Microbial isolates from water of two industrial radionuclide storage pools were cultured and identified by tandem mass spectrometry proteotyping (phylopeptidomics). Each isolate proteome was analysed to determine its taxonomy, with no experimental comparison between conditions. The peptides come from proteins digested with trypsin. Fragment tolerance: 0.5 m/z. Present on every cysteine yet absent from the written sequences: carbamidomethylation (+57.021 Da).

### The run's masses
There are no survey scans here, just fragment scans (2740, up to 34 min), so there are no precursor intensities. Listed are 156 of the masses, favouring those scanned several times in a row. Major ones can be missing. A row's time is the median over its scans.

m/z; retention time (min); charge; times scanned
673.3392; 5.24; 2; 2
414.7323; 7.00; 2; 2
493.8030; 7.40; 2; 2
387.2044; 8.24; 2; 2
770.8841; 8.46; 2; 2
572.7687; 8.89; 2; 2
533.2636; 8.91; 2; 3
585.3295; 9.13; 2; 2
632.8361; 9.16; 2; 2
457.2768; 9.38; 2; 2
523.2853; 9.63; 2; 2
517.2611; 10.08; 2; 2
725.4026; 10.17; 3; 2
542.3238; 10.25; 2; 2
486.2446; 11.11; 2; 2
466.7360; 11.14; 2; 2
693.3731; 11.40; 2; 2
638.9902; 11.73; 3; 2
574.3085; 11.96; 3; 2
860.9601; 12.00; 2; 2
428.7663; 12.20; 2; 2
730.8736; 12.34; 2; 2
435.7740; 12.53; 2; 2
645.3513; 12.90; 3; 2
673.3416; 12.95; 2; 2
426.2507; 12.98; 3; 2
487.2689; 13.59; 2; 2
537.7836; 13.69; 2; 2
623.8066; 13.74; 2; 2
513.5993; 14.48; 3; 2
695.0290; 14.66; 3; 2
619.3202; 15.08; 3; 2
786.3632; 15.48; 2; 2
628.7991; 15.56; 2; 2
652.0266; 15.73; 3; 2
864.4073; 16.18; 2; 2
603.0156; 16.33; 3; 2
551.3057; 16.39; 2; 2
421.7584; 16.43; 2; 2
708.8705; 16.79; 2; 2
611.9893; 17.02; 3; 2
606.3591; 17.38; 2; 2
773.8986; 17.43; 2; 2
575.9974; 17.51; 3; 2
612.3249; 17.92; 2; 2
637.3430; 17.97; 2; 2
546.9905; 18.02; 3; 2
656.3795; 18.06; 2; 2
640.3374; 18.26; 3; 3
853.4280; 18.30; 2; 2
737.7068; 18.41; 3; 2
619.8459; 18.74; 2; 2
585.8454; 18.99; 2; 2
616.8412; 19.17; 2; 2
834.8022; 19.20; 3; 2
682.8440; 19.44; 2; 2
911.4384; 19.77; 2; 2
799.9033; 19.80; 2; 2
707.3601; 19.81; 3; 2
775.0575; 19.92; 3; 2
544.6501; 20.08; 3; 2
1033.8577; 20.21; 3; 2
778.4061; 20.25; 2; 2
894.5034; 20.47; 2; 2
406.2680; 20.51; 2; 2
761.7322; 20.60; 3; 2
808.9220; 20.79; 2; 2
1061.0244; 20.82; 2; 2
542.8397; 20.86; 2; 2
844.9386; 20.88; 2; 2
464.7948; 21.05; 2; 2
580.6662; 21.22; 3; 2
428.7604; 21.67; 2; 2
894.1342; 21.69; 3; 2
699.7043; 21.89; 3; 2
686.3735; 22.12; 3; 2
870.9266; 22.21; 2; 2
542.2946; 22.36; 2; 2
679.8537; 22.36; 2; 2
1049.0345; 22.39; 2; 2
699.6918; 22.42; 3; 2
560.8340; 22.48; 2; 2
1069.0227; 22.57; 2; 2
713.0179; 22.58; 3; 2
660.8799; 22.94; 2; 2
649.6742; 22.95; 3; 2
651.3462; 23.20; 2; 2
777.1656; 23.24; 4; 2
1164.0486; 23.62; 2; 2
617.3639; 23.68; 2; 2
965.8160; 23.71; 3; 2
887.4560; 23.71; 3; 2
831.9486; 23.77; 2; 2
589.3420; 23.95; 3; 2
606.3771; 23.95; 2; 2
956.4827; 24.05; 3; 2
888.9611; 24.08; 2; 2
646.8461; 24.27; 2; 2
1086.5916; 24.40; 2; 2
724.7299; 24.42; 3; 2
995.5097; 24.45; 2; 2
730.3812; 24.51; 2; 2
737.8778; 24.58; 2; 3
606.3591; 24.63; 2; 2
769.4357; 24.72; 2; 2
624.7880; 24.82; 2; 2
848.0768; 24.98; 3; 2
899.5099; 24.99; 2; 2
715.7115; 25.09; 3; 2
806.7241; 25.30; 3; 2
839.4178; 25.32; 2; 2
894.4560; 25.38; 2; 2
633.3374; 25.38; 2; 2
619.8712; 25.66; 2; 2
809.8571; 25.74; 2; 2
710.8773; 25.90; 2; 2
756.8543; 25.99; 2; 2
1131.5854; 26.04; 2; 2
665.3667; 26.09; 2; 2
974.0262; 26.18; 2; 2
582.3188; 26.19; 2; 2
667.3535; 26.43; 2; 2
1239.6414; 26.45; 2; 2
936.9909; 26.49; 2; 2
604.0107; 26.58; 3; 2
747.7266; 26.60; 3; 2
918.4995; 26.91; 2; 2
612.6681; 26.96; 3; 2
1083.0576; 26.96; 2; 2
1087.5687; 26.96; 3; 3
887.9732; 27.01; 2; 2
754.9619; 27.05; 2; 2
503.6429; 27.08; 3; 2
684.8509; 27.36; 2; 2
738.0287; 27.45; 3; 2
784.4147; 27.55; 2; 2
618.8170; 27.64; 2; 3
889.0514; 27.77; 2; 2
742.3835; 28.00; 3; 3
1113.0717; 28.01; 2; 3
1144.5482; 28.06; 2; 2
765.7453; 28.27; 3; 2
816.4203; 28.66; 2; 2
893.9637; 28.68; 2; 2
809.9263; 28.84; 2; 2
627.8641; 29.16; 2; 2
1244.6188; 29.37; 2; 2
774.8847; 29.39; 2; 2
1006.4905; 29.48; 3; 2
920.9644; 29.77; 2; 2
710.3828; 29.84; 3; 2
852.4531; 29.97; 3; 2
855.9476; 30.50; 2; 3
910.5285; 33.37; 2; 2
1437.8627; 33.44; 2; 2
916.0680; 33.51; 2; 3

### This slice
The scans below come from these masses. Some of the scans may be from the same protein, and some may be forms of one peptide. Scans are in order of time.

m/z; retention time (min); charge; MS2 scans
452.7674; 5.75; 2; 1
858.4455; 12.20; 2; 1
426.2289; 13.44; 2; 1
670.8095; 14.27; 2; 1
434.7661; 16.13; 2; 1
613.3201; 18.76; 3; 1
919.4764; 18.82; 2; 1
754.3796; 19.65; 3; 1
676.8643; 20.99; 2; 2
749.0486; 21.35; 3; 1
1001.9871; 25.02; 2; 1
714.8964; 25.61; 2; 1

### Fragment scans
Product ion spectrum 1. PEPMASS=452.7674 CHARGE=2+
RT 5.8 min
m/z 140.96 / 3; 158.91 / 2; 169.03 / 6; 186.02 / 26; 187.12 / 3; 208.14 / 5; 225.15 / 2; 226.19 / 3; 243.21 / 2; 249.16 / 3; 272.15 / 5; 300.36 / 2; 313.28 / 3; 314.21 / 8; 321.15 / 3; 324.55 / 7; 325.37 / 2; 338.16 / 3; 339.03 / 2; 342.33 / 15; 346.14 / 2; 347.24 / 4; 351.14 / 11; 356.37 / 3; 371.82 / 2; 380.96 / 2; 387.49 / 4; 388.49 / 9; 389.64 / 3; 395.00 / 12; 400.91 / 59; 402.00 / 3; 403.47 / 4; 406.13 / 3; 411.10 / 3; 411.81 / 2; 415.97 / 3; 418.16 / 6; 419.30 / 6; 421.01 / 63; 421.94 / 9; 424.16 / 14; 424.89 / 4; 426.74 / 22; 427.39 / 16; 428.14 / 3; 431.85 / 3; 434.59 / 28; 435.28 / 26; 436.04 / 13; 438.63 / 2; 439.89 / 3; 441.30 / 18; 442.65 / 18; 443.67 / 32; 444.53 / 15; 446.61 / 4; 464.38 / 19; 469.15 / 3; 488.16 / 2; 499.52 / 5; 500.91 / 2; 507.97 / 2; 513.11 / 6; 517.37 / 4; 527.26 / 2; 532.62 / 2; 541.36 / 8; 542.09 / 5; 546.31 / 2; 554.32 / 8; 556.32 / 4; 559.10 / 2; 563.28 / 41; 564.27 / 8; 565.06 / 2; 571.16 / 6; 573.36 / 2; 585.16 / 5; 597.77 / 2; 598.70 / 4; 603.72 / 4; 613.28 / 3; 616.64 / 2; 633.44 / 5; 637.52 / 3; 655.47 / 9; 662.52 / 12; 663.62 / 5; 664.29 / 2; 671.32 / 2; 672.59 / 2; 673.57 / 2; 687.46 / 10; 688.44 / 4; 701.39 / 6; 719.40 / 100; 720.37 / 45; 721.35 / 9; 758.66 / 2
Match: GKGVVLM[+15.9949]GK
Probability correct: 99%
Other contenders: none close
From: 60S acidic ribosomal protein P0 (LEL_02176, A0A168L2K5, Akanthomyces lecanii)
Labelled peaks: 169.03 [b2-NH3+], 186.02 [b2+], 226.19 [b3-NH3+], 342.33 [b4+], 351.14 [y3+], 424.16 [b5-NH3+ or y8++], 441.30 [b5+], 443.67 [p-H2O++], 464.38 [y4+], 554.32 [b6+], 563.28 [y5+], 564.27 [y5+ isotope], 662.52 [y6+], 663.62 [y6+ isotope], 719.40 [y7+], 720.37 [y7+ isotope]

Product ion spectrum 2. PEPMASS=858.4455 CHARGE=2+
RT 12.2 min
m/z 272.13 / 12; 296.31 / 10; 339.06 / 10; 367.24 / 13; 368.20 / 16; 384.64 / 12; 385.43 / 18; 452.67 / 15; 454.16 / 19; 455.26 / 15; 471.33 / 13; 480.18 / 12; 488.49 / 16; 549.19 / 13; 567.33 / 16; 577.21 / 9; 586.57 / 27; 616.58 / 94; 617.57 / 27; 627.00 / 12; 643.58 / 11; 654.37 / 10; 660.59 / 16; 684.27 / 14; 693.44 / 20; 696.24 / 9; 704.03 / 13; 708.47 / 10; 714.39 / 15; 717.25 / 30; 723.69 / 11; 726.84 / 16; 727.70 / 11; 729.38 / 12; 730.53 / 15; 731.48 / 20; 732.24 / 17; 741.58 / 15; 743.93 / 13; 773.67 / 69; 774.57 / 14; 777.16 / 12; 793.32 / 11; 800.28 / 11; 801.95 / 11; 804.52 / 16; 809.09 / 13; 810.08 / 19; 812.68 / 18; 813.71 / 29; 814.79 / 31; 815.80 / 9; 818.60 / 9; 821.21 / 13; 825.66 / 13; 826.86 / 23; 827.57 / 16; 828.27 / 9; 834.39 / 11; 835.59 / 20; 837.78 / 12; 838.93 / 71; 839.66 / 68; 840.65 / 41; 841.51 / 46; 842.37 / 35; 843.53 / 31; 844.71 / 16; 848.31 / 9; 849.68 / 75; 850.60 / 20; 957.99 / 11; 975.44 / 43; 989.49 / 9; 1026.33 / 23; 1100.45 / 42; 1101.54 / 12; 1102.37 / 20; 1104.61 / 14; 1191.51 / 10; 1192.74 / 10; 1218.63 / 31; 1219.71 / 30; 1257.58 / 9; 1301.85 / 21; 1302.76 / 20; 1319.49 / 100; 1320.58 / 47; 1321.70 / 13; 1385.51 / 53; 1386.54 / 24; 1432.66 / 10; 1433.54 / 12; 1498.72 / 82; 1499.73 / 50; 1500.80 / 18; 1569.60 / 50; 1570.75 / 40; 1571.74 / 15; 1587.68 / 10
Match: unidentified

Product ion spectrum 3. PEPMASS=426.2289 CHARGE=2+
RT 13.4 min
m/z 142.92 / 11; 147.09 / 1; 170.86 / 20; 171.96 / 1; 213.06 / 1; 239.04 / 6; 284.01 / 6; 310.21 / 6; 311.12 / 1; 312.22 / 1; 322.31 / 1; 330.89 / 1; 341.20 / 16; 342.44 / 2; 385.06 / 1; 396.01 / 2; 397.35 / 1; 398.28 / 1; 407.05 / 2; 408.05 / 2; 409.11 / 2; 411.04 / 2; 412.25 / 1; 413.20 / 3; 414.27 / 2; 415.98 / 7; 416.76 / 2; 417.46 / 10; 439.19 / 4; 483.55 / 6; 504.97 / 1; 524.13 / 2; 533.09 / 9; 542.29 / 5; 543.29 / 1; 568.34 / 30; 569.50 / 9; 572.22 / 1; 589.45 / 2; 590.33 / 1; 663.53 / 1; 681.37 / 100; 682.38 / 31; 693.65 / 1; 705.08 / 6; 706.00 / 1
Match: GLLEEYK
Probability correct: 99%
Other contenders: none close
From: 60S acidic ribosomal protein P0 (LEL_02176, A0A168L2K5, Akanthomyces lecanii)
Labelled peaks: 142.92 [a2+], 170.86 [b2+], 284.01 [b3+], 310.21 [y2+], 341.20 [y5++], 413.20 [b4+], 417.46 [p-H2O++], 439.19 [y3+], 542.29 [b5+], 543.29 [b5+ isotope], 568.34 [y4+], 569.50 [y4+ isotope], 681.37 [y5+], 682.38 [y5+ isotope]

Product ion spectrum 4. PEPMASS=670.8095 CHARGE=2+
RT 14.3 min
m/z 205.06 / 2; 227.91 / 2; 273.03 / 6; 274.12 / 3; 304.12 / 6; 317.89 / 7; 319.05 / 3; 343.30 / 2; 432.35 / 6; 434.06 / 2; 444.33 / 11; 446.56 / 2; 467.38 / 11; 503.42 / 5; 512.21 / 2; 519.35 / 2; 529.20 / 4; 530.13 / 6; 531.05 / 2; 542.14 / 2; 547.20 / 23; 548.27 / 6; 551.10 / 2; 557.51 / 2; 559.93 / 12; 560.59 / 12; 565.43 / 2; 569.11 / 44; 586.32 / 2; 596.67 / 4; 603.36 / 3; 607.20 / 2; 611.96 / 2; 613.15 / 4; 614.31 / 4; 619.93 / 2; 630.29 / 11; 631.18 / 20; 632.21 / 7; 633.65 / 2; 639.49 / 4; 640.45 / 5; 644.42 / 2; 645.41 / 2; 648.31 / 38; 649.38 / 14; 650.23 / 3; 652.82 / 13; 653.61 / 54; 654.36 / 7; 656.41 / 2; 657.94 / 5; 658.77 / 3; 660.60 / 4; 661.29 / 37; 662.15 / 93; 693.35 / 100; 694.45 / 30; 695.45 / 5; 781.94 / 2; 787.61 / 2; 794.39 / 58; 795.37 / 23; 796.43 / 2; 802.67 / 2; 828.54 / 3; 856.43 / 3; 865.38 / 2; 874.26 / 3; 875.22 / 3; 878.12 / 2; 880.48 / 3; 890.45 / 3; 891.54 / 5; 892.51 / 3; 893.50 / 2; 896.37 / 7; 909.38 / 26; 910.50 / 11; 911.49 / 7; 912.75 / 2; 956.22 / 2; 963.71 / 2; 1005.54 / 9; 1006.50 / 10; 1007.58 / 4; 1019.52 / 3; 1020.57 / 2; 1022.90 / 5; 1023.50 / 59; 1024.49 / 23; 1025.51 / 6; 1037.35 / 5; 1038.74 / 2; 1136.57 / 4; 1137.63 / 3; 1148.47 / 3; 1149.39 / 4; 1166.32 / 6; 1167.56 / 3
Match: GFINDTPEYER
Probability correct: 99%
Other contenders: none close
From: 60S acidic ribosomal protein P0 (LEL_02176, A0A168L2K5, Akanthomyces lecanii)
Labelled peaks: 205.06 [b2+], 304.12 [y2+], 432.35 [b4+], 467.38 [y3+], 512.21 [y8++], 529.20 [b5-H2O+], 547.20 [b5+], 548.27 [b5+ isotope], 559.93 [y9-H2O++], 569.11 [y9++], 630.29 [b6-H2O+], 648.31 [b6+], 649.38 [b6+ isotope], 662.15 [p-H2O++], 693.35 [y5+], 694.45 [y5+ isotope], 794.39 [y6+], 795.37 [y6+ isotope], 856.43 [b8-H2O+], 909.38 [y7+], 910.50 [y7+ isotope], 1005.54 [y8-H2O+], 1006.50 [y8-NH3+], 1007.58 [y8-NH3+ isotope], 1019.52 [b9-H2O+], 1023.50 [y8+], 1024.49 [y8+ isotope], 1136.57 [y9+], 1137.63 [y9+ isotope], 1148.47 [b10-H2O+]

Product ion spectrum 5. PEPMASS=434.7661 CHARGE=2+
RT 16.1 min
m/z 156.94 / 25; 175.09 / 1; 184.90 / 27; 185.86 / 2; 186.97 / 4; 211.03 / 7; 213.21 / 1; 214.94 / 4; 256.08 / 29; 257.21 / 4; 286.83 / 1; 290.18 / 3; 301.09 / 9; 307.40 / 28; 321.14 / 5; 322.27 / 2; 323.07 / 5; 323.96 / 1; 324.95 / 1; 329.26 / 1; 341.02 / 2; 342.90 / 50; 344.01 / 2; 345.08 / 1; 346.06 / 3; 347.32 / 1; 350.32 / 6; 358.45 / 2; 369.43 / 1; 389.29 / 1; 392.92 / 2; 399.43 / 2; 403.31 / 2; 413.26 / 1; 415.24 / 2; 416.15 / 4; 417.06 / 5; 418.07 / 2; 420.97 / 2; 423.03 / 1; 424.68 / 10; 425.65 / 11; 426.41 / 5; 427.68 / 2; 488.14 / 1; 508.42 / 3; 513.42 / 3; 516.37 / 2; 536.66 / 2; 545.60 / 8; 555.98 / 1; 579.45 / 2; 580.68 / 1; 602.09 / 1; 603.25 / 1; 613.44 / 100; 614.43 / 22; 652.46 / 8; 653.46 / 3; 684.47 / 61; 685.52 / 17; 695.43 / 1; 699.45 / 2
Match: ALAPLLDR
Probability correct: 99%
Other contenders: none close
From: Chaperonin Cpn10 (LEL_06669, A0A162ITF8, Akanthomyces lecanii)
Labelled peaks: 156.94 [a2+ or y1-H2O+], 184.90 [b2+], 256.08 [b3+], 290.18 [y2+], 307.40 [y5++], 342.90 [y6++], 403.31 [y3+], 425.65 [p-H2O++], 516.37 [y4+], 613.44 [y5+], 614.43 [y5+ isotope], 684.47 [y6+], 685.52 [y6+ isotope]

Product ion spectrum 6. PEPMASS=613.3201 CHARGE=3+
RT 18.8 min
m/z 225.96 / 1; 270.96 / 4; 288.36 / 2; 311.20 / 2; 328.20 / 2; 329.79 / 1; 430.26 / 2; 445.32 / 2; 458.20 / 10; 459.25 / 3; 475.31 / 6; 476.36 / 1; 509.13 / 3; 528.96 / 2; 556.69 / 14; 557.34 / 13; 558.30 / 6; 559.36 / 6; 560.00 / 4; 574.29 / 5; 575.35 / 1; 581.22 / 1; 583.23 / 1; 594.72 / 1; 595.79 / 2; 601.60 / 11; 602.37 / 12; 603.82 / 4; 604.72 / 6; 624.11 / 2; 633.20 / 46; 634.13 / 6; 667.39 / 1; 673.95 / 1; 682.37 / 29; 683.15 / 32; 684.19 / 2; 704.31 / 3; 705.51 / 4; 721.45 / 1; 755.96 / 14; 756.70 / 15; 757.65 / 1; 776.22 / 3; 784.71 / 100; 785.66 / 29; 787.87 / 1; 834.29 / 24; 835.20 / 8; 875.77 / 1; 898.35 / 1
Match: GNVGFVFTNEDLKEIR
Probability correct: 99%
Other contenders: none close
From: 60S acidic ribosomal protein P0 (LEL_02176, A0A168L2K5, Akanthomyces lecanii)
Labelled peaks: 311.20 [b4-NH3+], 328.20 [b4+], 458.20 [b5-NH3+], 459.25 [b5-NH3+ isotope], 475.31 [b5+], 476.36 [b5+ isotope], 556.69 [y14+++], 557.34 [b6-NH3+], 558.30 [b6-NH3+ isotope], 559.36 [y9++], 574.29 [b6+], 575.35 [b6+ isotope], 633.20 [y10++], 682.37 [y11++], 704.31 [b7-NH3+], 755.96 [y12++], 784.71 [y13++], 834.29 [y14++]

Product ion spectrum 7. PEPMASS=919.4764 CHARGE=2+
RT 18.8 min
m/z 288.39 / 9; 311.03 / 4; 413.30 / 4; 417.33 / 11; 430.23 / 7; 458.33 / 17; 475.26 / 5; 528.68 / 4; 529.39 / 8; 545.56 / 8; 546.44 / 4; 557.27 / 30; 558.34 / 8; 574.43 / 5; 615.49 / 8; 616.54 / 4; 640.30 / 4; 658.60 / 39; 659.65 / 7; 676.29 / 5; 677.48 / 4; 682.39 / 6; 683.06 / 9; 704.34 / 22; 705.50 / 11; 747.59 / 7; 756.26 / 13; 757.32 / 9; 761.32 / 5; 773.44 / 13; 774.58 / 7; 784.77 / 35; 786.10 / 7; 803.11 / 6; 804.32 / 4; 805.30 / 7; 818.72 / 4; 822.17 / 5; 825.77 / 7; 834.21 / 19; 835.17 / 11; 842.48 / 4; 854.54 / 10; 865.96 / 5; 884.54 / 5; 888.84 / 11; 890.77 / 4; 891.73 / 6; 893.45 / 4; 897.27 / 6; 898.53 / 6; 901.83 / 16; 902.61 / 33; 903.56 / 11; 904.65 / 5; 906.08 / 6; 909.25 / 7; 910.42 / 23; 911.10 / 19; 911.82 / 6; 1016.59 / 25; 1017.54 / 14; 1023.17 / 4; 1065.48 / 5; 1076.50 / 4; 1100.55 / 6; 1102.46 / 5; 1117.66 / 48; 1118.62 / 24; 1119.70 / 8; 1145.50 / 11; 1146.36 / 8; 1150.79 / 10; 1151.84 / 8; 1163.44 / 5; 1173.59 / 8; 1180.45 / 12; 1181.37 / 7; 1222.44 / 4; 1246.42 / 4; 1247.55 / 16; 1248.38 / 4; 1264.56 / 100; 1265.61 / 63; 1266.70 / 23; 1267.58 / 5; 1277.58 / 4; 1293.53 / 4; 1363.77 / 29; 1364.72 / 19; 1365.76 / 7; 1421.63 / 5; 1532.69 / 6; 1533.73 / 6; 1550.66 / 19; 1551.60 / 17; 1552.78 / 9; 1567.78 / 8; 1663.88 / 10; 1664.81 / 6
The same neutral mass as scan 6, in a different charge state and at about the same time. Recurring here: that scan's b5+, b6+, y11++, y13++ and y14++.
Match: GNVGFVFTNEDLKEIR
Probability correct: 99%
Other contenders: none close
From: 60S acidic ribosomal protein P0 (LEL_02176, A0A168L2K5, Akanthomyces lecanii)
Labelled peaks: 288.39 [y2+], 311.03 [b4-NH3+], 417.33 [y3+], 458.33 [b5-NH3+], 475.26 [b5+], 545.56 [y4+], 557.27 [b6-NH3+], 558.34 [b6-NH3+ isotope], 574.43 [b6+], 658.60 [y5+], 659.65 [y5+ isotope], 682.39 [y11++], 704.34 [b7-NH3+], 705.50 [b7-NH3+ isotope], 773.44 [y6+], 774.58 [y6+ isotope], 784.77 [y13++], 805.30 [b8-NH3+], 834.21 [y14++], 884.54 [y7-H2O+], 902.61 [y7+], 903.56 [y7+ isotope], 910.42 [p-H2O++], 1016.59 [y8+], 1017.54 [y8+ isotope], 1065.48 [b10+], 1100.55 [y9-NH3+], 1117.66 [y9+], 1118.62 [y9+ isotope], 1163.44 [b11-NH3+], 1180.45 [b11+], 1181.37 [b11+ isotope], 1264.56 [y10+], 1265.61 [y10+ isotope], 1293.53 [b12+], 1363.77 [y11+], 1364.72 [y11+ isotope], 1421.63 [b13+], 1532.69 [b14-H2O+], 1550.66 [b14+], 1551.60 [b14+ isotope], 1567.78 [y13+], 1663.88 [b15+], 1664.81 [b15+ isotope]

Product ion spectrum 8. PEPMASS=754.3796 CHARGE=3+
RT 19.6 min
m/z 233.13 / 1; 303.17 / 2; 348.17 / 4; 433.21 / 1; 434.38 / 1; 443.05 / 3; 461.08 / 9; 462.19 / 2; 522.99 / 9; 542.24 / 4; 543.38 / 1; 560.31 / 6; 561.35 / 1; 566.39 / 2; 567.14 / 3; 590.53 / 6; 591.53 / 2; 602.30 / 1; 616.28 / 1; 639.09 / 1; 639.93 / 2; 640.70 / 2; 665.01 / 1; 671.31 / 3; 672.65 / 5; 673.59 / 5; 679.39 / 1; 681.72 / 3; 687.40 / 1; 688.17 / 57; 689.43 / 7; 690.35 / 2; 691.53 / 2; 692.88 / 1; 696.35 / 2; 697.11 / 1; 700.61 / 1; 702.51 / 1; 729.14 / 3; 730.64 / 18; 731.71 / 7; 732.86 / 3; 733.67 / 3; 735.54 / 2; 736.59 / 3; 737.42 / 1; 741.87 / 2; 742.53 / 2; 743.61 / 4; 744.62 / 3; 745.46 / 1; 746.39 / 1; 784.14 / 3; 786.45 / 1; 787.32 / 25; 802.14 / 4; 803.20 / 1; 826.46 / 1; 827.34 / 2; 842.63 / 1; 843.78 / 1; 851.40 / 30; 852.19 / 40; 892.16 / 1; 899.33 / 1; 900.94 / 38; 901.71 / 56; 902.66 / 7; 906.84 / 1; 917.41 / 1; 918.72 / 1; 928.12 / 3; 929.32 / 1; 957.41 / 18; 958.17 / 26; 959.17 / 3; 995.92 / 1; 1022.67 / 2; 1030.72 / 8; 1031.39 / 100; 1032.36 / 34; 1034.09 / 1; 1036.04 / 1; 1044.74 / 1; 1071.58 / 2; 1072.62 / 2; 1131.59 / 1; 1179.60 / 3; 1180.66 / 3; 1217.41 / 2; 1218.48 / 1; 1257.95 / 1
Match: SIFIVEIDNVSSQQM[+15.9949]HEIR
Probability correct: 99%
Other contenders: none close
From: 60S acidic ribosomal protein P0 (LEL_02176, A0A168L2K5, Akanthomyces lecanii)
Labelled peaks: 348.17 [b3+], 461.08 [b4+], 462.19 [b4+ isotope], 522.99 [y8++], 542.24 [b5-H2O+], 543.38 [b5-H2O+ isotope], 560.31 [b5+], 561.35 [b5+ isotope], 671.31 [b6-H2O+], 688.17 [y17+++], 689.43 [b6+], 690.35 [b6+ isotope], 730.64 [y12++], 787.32 [y13++], 851.40 [y14++], 900.94 [y15++], 957.41 [y7+], 1031.39 [b9+ or y17++], 1217.41 [b11+], 1218.48 [b11+ isotope]

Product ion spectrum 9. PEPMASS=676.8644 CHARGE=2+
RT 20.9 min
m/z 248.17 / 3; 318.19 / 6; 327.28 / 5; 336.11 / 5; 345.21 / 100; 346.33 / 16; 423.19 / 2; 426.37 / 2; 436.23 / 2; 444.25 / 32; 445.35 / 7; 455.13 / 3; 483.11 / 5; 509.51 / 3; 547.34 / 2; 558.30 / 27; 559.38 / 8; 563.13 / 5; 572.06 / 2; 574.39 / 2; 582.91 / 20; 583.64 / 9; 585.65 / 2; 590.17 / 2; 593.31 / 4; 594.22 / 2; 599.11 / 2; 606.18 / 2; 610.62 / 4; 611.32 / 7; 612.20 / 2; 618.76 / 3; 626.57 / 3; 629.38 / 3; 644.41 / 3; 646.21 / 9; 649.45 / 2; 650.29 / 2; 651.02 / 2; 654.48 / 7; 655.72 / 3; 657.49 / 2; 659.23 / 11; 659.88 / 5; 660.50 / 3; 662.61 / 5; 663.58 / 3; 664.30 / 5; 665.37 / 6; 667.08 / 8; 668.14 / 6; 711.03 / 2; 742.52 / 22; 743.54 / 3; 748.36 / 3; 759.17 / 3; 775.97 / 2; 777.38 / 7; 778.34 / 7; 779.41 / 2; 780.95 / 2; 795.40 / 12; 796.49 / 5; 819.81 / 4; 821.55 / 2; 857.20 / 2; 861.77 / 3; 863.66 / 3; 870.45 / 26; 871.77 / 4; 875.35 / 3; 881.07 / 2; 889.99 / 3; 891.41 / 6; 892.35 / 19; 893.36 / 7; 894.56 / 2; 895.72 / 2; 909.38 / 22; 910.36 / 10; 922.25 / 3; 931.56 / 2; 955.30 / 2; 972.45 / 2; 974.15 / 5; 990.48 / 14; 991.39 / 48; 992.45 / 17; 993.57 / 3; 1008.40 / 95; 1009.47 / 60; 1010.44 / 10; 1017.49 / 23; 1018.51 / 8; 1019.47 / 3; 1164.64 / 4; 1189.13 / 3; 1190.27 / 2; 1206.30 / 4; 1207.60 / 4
Match: TSFFQALNVPTK
Probability correct: 99%
Other contenders: none close
From: 60S acidic ribosomal protein P0 (LEL_02176, A0A168L2K5, Akanthomyces lecanii)
Labelled peaks: 248.17 [y2+], 318.19 [b3-H2O+], 336.11 [b3+], 345.21 [y3+], 444.25 [y4+], 445.35 [y4+ isotope], 483.11 [b4+], 558.30 [y5+], 559.38 [y5+ isotope], 582.91 [y10++], 593.31 [b5-H2O+], 611.32 [b5+], 612.20 [b5+ isotope], 664.30 [b6-H2O+], 742.52 [y7+], 743.54 [y7+ isotope], 777.38 [b7-H2O+], 778.34 [b7-NH3+], 779.41 [b7-NH3+ isotope], 795.40 [b7+], 796.49 [b7+ isotope], 870.45 [y8+], 891.41 [b8-H2O+], 892.35 [b8-NH3+], 893.36 [b8-NH3+ isotope], 909.38 [b8+], 910.36 [b8+ isotope], 990.48 [b9-H2O+], 991.39 [b9-NH3+], 992.45 [b9-NH3+ isotope], 1008.40 [b9+], 1009.47 [b9+ isotope], 1017.49 [y9+], 1018.51 [y9+ isotope], 1164.64 [y10+]

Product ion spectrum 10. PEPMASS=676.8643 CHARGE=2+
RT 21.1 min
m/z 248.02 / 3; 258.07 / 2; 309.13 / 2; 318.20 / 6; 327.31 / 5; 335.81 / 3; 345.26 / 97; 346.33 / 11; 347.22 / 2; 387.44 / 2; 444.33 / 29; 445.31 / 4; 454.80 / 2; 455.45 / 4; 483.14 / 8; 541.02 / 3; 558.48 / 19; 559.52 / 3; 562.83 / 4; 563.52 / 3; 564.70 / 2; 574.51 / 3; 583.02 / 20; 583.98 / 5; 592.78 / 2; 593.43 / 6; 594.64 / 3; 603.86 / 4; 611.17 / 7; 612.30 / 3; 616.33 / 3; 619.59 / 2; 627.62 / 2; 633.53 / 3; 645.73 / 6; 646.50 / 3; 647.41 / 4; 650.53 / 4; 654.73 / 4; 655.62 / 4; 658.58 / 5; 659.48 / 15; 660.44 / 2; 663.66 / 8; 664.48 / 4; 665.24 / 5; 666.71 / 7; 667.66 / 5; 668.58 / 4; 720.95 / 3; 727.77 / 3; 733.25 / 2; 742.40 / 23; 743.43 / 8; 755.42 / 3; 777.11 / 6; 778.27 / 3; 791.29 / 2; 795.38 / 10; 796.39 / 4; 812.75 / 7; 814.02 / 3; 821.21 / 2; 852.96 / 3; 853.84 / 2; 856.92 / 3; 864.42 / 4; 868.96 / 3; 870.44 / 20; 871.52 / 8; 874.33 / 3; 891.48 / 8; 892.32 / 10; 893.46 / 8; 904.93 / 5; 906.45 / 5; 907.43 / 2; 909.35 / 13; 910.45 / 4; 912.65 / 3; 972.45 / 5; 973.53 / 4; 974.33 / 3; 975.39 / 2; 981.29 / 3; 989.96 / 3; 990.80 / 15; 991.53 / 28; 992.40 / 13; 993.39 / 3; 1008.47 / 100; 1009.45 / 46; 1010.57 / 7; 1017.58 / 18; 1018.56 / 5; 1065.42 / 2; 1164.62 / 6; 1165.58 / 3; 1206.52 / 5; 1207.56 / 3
The same precursor as scan 9 and at about the same time. The peaks in common include scan 9's y3+, y4+, y5+, y7+, y8+, y9+, y10+ and y10++.
Match: TSFFQALNVPTK
Probability correct: 99%
Other contenders: none close
From: 60S acidic ribosomal protein P0 (LEL_02176, A0A168L2K5, Akanthomyces lecanii)
Labelled peaks: 318.20 [b3-H2O+], 345.26 [y3+], 444.33 [y4+], 445.31 [y4+ isotope], 483.14 [b4+], 558.48 [y5+], 559.52 [y5+ isotope], 583.02 [y10++], 611.17 [b5+], 612.30 [b5+ isotope], 665.24 [b6-NH3+], 742.40 [y7+], 743.43 [y7+ isotope], 795.38 [b7+], 796.39 [b7+ isotope], 870.44 [y8+], 871.52 [y8+ isotope], 891.48 [b8-H2O+], 892.32 [b8-NH3+], 909.35 [b8+], 910.45 [b8+ isotope], 991.53 [b9-NH3+], 992.40 [b9-NH3+ isotope], 1008.47 [b9+], 1009.45 [b9+ isotope], 1017.58 [y9+], 1018.56 [y9+ isotope], 1164.62 [y10+], 1165.58 [y10+ isotope], 1206.52 [b11+], 1207.56 [b11+ isotope]

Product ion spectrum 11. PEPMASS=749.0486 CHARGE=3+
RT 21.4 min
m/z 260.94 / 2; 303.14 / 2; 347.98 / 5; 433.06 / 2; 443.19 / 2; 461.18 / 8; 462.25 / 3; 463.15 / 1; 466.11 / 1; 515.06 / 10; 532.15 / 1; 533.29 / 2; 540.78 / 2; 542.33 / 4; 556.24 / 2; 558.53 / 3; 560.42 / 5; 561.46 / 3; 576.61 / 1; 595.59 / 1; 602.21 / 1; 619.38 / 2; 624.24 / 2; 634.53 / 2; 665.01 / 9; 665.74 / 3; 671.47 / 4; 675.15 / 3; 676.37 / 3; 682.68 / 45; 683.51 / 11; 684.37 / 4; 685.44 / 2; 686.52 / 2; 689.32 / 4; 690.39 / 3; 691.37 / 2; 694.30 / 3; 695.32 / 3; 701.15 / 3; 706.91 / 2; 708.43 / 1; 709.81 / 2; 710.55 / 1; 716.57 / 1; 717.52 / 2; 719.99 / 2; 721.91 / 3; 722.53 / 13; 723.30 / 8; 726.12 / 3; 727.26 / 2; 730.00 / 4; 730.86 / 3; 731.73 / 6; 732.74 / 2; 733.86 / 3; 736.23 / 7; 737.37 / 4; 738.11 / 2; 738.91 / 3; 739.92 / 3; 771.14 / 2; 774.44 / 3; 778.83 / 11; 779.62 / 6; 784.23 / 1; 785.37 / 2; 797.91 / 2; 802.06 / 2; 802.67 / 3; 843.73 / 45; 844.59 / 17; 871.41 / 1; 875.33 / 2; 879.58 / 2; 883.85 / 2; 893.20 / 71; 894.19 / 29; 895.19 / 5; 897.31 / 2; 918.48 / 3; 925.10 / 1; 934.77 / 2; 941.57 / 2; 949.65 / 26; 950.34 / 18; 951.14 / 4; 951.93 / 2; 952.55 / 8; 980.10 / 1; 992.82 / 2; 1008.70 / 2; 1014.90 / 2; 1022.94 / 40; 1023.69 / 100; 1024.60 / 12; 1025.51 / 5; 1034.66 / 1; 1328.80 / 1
Relative to scan 8, this peptide measures about 15.99 Da lighter. Recurring here: that scan's b3+, b4+, b5+ and b6+. Shifted by that mass, divided by the ion's charge: that scan's y8++ to 515.06, y12++ to 722.53, y13++ to 778.83, y14++ to 843.73, y15++ to 893.20.
Match: SIFIVEIDNVSSQQMHEIR
Probability correct: 99%
Other contenders: none close
From: 60S acidic ribosomal protein P0 (LEL_02176, A0A168L2K5, Akanthomyces lecanii)
Labelled peaks: 347.98 [b3+], 443.19 [b4-H2O+], 461.18 [b4+], 462.25 [b4+ isotope], 515.06 [y8++], 542.33 [b5-H2O+], 560.42 [b5+], 665.01 [y11++], 682.68 [y17+++], 689.32 [b6+], 722.53 [y12++], 778.83 [y13++], 843.73 [y14++], 893.20 [y15++], 949.65 [y16++], 1022.94 [y17++]

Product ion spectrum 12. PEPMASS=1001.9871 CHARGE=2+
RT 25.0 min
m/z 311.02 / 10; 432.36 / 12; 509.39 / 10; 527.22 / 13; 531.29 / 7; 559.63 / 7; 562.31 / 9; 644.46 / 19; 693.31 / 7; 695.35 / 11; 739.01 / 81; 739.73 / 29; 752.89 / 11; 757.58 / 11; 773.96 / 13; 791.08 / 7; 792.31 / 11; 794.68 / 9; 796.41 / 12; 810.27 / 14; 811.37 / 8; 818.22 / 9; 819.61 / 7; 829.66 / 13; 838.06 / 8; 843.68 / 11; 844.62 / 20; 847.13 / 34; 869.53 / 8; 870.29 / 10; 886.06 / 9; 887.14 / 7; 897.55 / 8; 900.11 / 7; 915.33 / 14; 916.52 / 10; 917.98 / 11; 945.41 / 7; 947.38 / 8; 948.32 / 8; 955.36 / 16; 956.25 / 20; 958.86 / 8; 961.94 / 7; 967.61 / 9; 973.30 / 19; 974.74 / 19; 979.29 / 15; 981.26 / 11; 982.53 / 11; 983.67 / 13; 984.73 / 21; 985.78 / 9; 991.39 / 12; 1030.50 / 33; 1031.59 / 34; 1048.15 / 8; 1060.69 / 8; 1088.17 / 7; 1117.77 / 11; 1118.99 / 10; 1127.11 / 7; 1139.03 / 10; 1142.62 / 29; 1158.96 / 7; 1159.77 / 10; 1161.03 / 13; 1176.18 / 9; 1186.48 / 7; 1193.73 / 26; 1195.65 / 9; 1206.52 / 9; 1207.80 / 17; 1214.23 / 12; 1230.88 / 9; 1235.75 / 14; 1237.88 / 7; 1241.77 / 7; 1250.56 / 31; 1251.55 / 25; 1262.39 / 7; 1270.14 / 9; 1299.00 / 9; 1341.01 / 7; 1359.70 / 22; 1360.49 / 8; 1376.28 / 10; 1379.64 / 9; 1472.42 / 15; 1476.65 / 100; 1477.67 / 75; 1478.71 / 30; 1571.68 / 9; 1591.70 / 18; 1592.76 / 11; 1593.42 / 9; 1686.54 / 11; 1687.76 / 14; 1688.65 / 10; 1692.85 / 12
Match: YFTDPEGYDASILVDGIK
Probability correct: 99%
Other contenders: none close
From: Glucose-methanol-choline oxidoreductase (LEL_05287, A0A168HY74, Akanthomyces lecanii)
Labelled peaks: 311.02 [b2+], 432.36 [y4+], 527.22 [b4+], 531.29 [y5+], 644.46 [y6+], 739.01 [y14++], 757.58 [y7+], 792.31 [b7-H2O+], 796.41 [y15++], 810.27 [b7+], 811.37 [b7+ isotope], 838.06 [y16-H2O++], 844.62 [y8+], 847.13 [y16++], 897.55 [y9-H2O+], 915.33 [y9+], 916.52 [y9+ isotope], 945.41 [a8+], 955.36 [b8-H2O+], 973.30 [b8+], 1030.50 [y10+], 1088.17 [b9+], 1193.73 [y11+], 1250.56 [y12+], 1251.55 [y12+ isotope], 1379.64 [y13+], 1472.42 [b13+], 1476.65 [y14+], 1477.67 [y14+ isotope], 1571.68 [b14+], 1591.70 [y15+], 1592.76 [y15+ isotope], 1686.54 [b15+], 1692.85 [y16+]

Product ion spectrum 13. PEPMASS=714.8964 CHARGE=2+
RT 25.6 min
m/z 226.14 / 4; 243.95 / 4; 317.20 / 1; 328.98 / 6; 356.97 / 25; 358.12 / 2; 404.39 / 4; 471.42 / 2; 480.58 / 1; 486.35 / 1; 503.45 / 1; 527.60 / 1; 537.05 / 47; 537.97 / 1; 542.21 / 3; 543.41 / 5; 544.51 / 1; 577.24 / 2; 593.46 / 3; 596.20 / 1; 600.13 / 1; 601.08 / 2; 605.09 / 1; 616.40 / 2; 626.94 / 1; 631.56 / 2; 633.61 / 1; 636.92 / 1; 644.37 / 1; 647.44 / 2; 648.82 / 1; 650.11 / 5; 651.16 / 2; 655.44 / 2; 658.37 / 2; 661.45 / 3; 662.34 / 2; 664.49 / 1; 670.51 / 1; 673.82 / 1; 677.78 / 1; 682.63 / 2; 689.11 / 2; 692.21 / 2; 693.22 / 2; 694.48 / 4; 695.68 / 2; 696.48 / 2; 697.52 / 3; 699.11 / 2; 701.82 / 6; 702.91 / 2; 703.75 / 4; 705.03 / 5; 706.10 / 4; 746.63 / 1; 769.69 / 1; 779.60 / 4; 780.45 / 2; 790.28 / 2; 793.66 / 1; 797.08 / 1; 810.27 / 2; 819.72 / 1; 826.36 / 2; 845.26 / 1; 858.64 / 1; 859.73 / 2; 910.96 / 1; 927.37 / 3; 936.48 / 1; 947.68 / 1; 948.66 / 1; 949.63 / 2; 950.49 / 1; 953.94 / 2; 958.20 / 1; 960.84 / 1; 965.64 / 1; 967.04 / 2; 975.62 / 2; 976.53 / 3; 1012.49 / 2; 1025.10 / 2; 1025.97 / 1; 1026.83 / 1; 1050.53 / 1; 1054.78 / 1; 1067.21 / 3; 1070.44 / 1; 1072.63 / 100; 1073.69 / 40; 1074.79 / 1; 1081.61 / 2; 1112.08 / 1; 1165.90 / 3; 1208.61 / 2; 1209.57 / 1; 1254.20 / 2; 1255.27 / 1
Match: [+42.0106]-SNLPPVYIVSAAR
Probability correct: 99%
Other contenders: none close
From: acetyl-CoA C-acetyltransferase (LEL_00520, A0A168JX00, Akanthomyces lecanii)
Labelled peaks: 226.14 [b2-H2O+], 243.95 [b2+], 328.98 [a3+], 356.97 [b3+], 358.12 [b3+ isotope], 537.05 [y10++], 593.46 [y11++], 975.62 [y9+], 1072.63 [y10+], 1073.69 [y10+ isotope]

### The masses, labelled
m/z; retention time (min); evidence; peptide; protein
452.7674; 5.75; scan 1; GKGVVLM[+15.9949]GK; 60S acidic ribosomal protein P0 (A0A168L2K5)
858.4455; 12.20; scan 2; not assigned; -
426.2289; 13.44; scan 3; GLLEEYK; 60S acidic ribosomal protein P0 (A0A168L2K5)
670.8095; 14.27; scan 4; GFINDTPEYER; 60S acidic ribosomal protein P0 (A0A168L2K5)
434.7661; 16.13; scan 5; ALAPLLDR; Chaperonin Cpn10 (A0A162ITF8)
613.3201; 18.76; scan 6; GNVGFVFTNEDLKEIR; 60S acidic ribosomal protein P0 (A0A168L2K5)
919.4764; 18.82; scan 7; GNVGFVFTNEDLKEIR; 60S acidic ribosomal protein P0 (A0A168L2K5)
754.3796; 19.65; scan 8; SIFIVEIDNVSSQQM[+15.9949]HEIR; 60S acidic ribosomal protein P0 (A0A168L2K5)
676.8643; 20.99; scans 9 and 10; TSFFQALNVPTK; 60S acidic ribosomal protein P0 (A0A168L2K5)
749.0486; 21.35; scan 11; SIFIVEIDNVSSQQMHEIR; 60S acidic ribosomal protein P0 (A0A168L2K5)
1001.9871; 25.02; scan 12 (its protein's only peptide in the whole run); YFTDPEGYDASILVDGIK; Glucose-methanol-choline oxidoreductase (A0A168HY74) (rests on one peptide)
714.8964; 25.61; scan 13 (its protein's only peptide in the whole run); [+42.0106]-SNLPPVYIVSAAR; acetyl-CoA C-acetyltransferase (A0A168JX00) (rests on one peptide)

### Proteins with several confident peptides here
- Scans 1, 3, 4, 6, 7, 8, 9, 10 and 11: 6 peptides of 60S acidic ribosomal protein P0 (LEL_02176, A0A168L2K5, Akanthomyces lecanii). These scans cover residues 17-42, 47-55, 65-75, 82-97 and 133-144 of its 312 residues.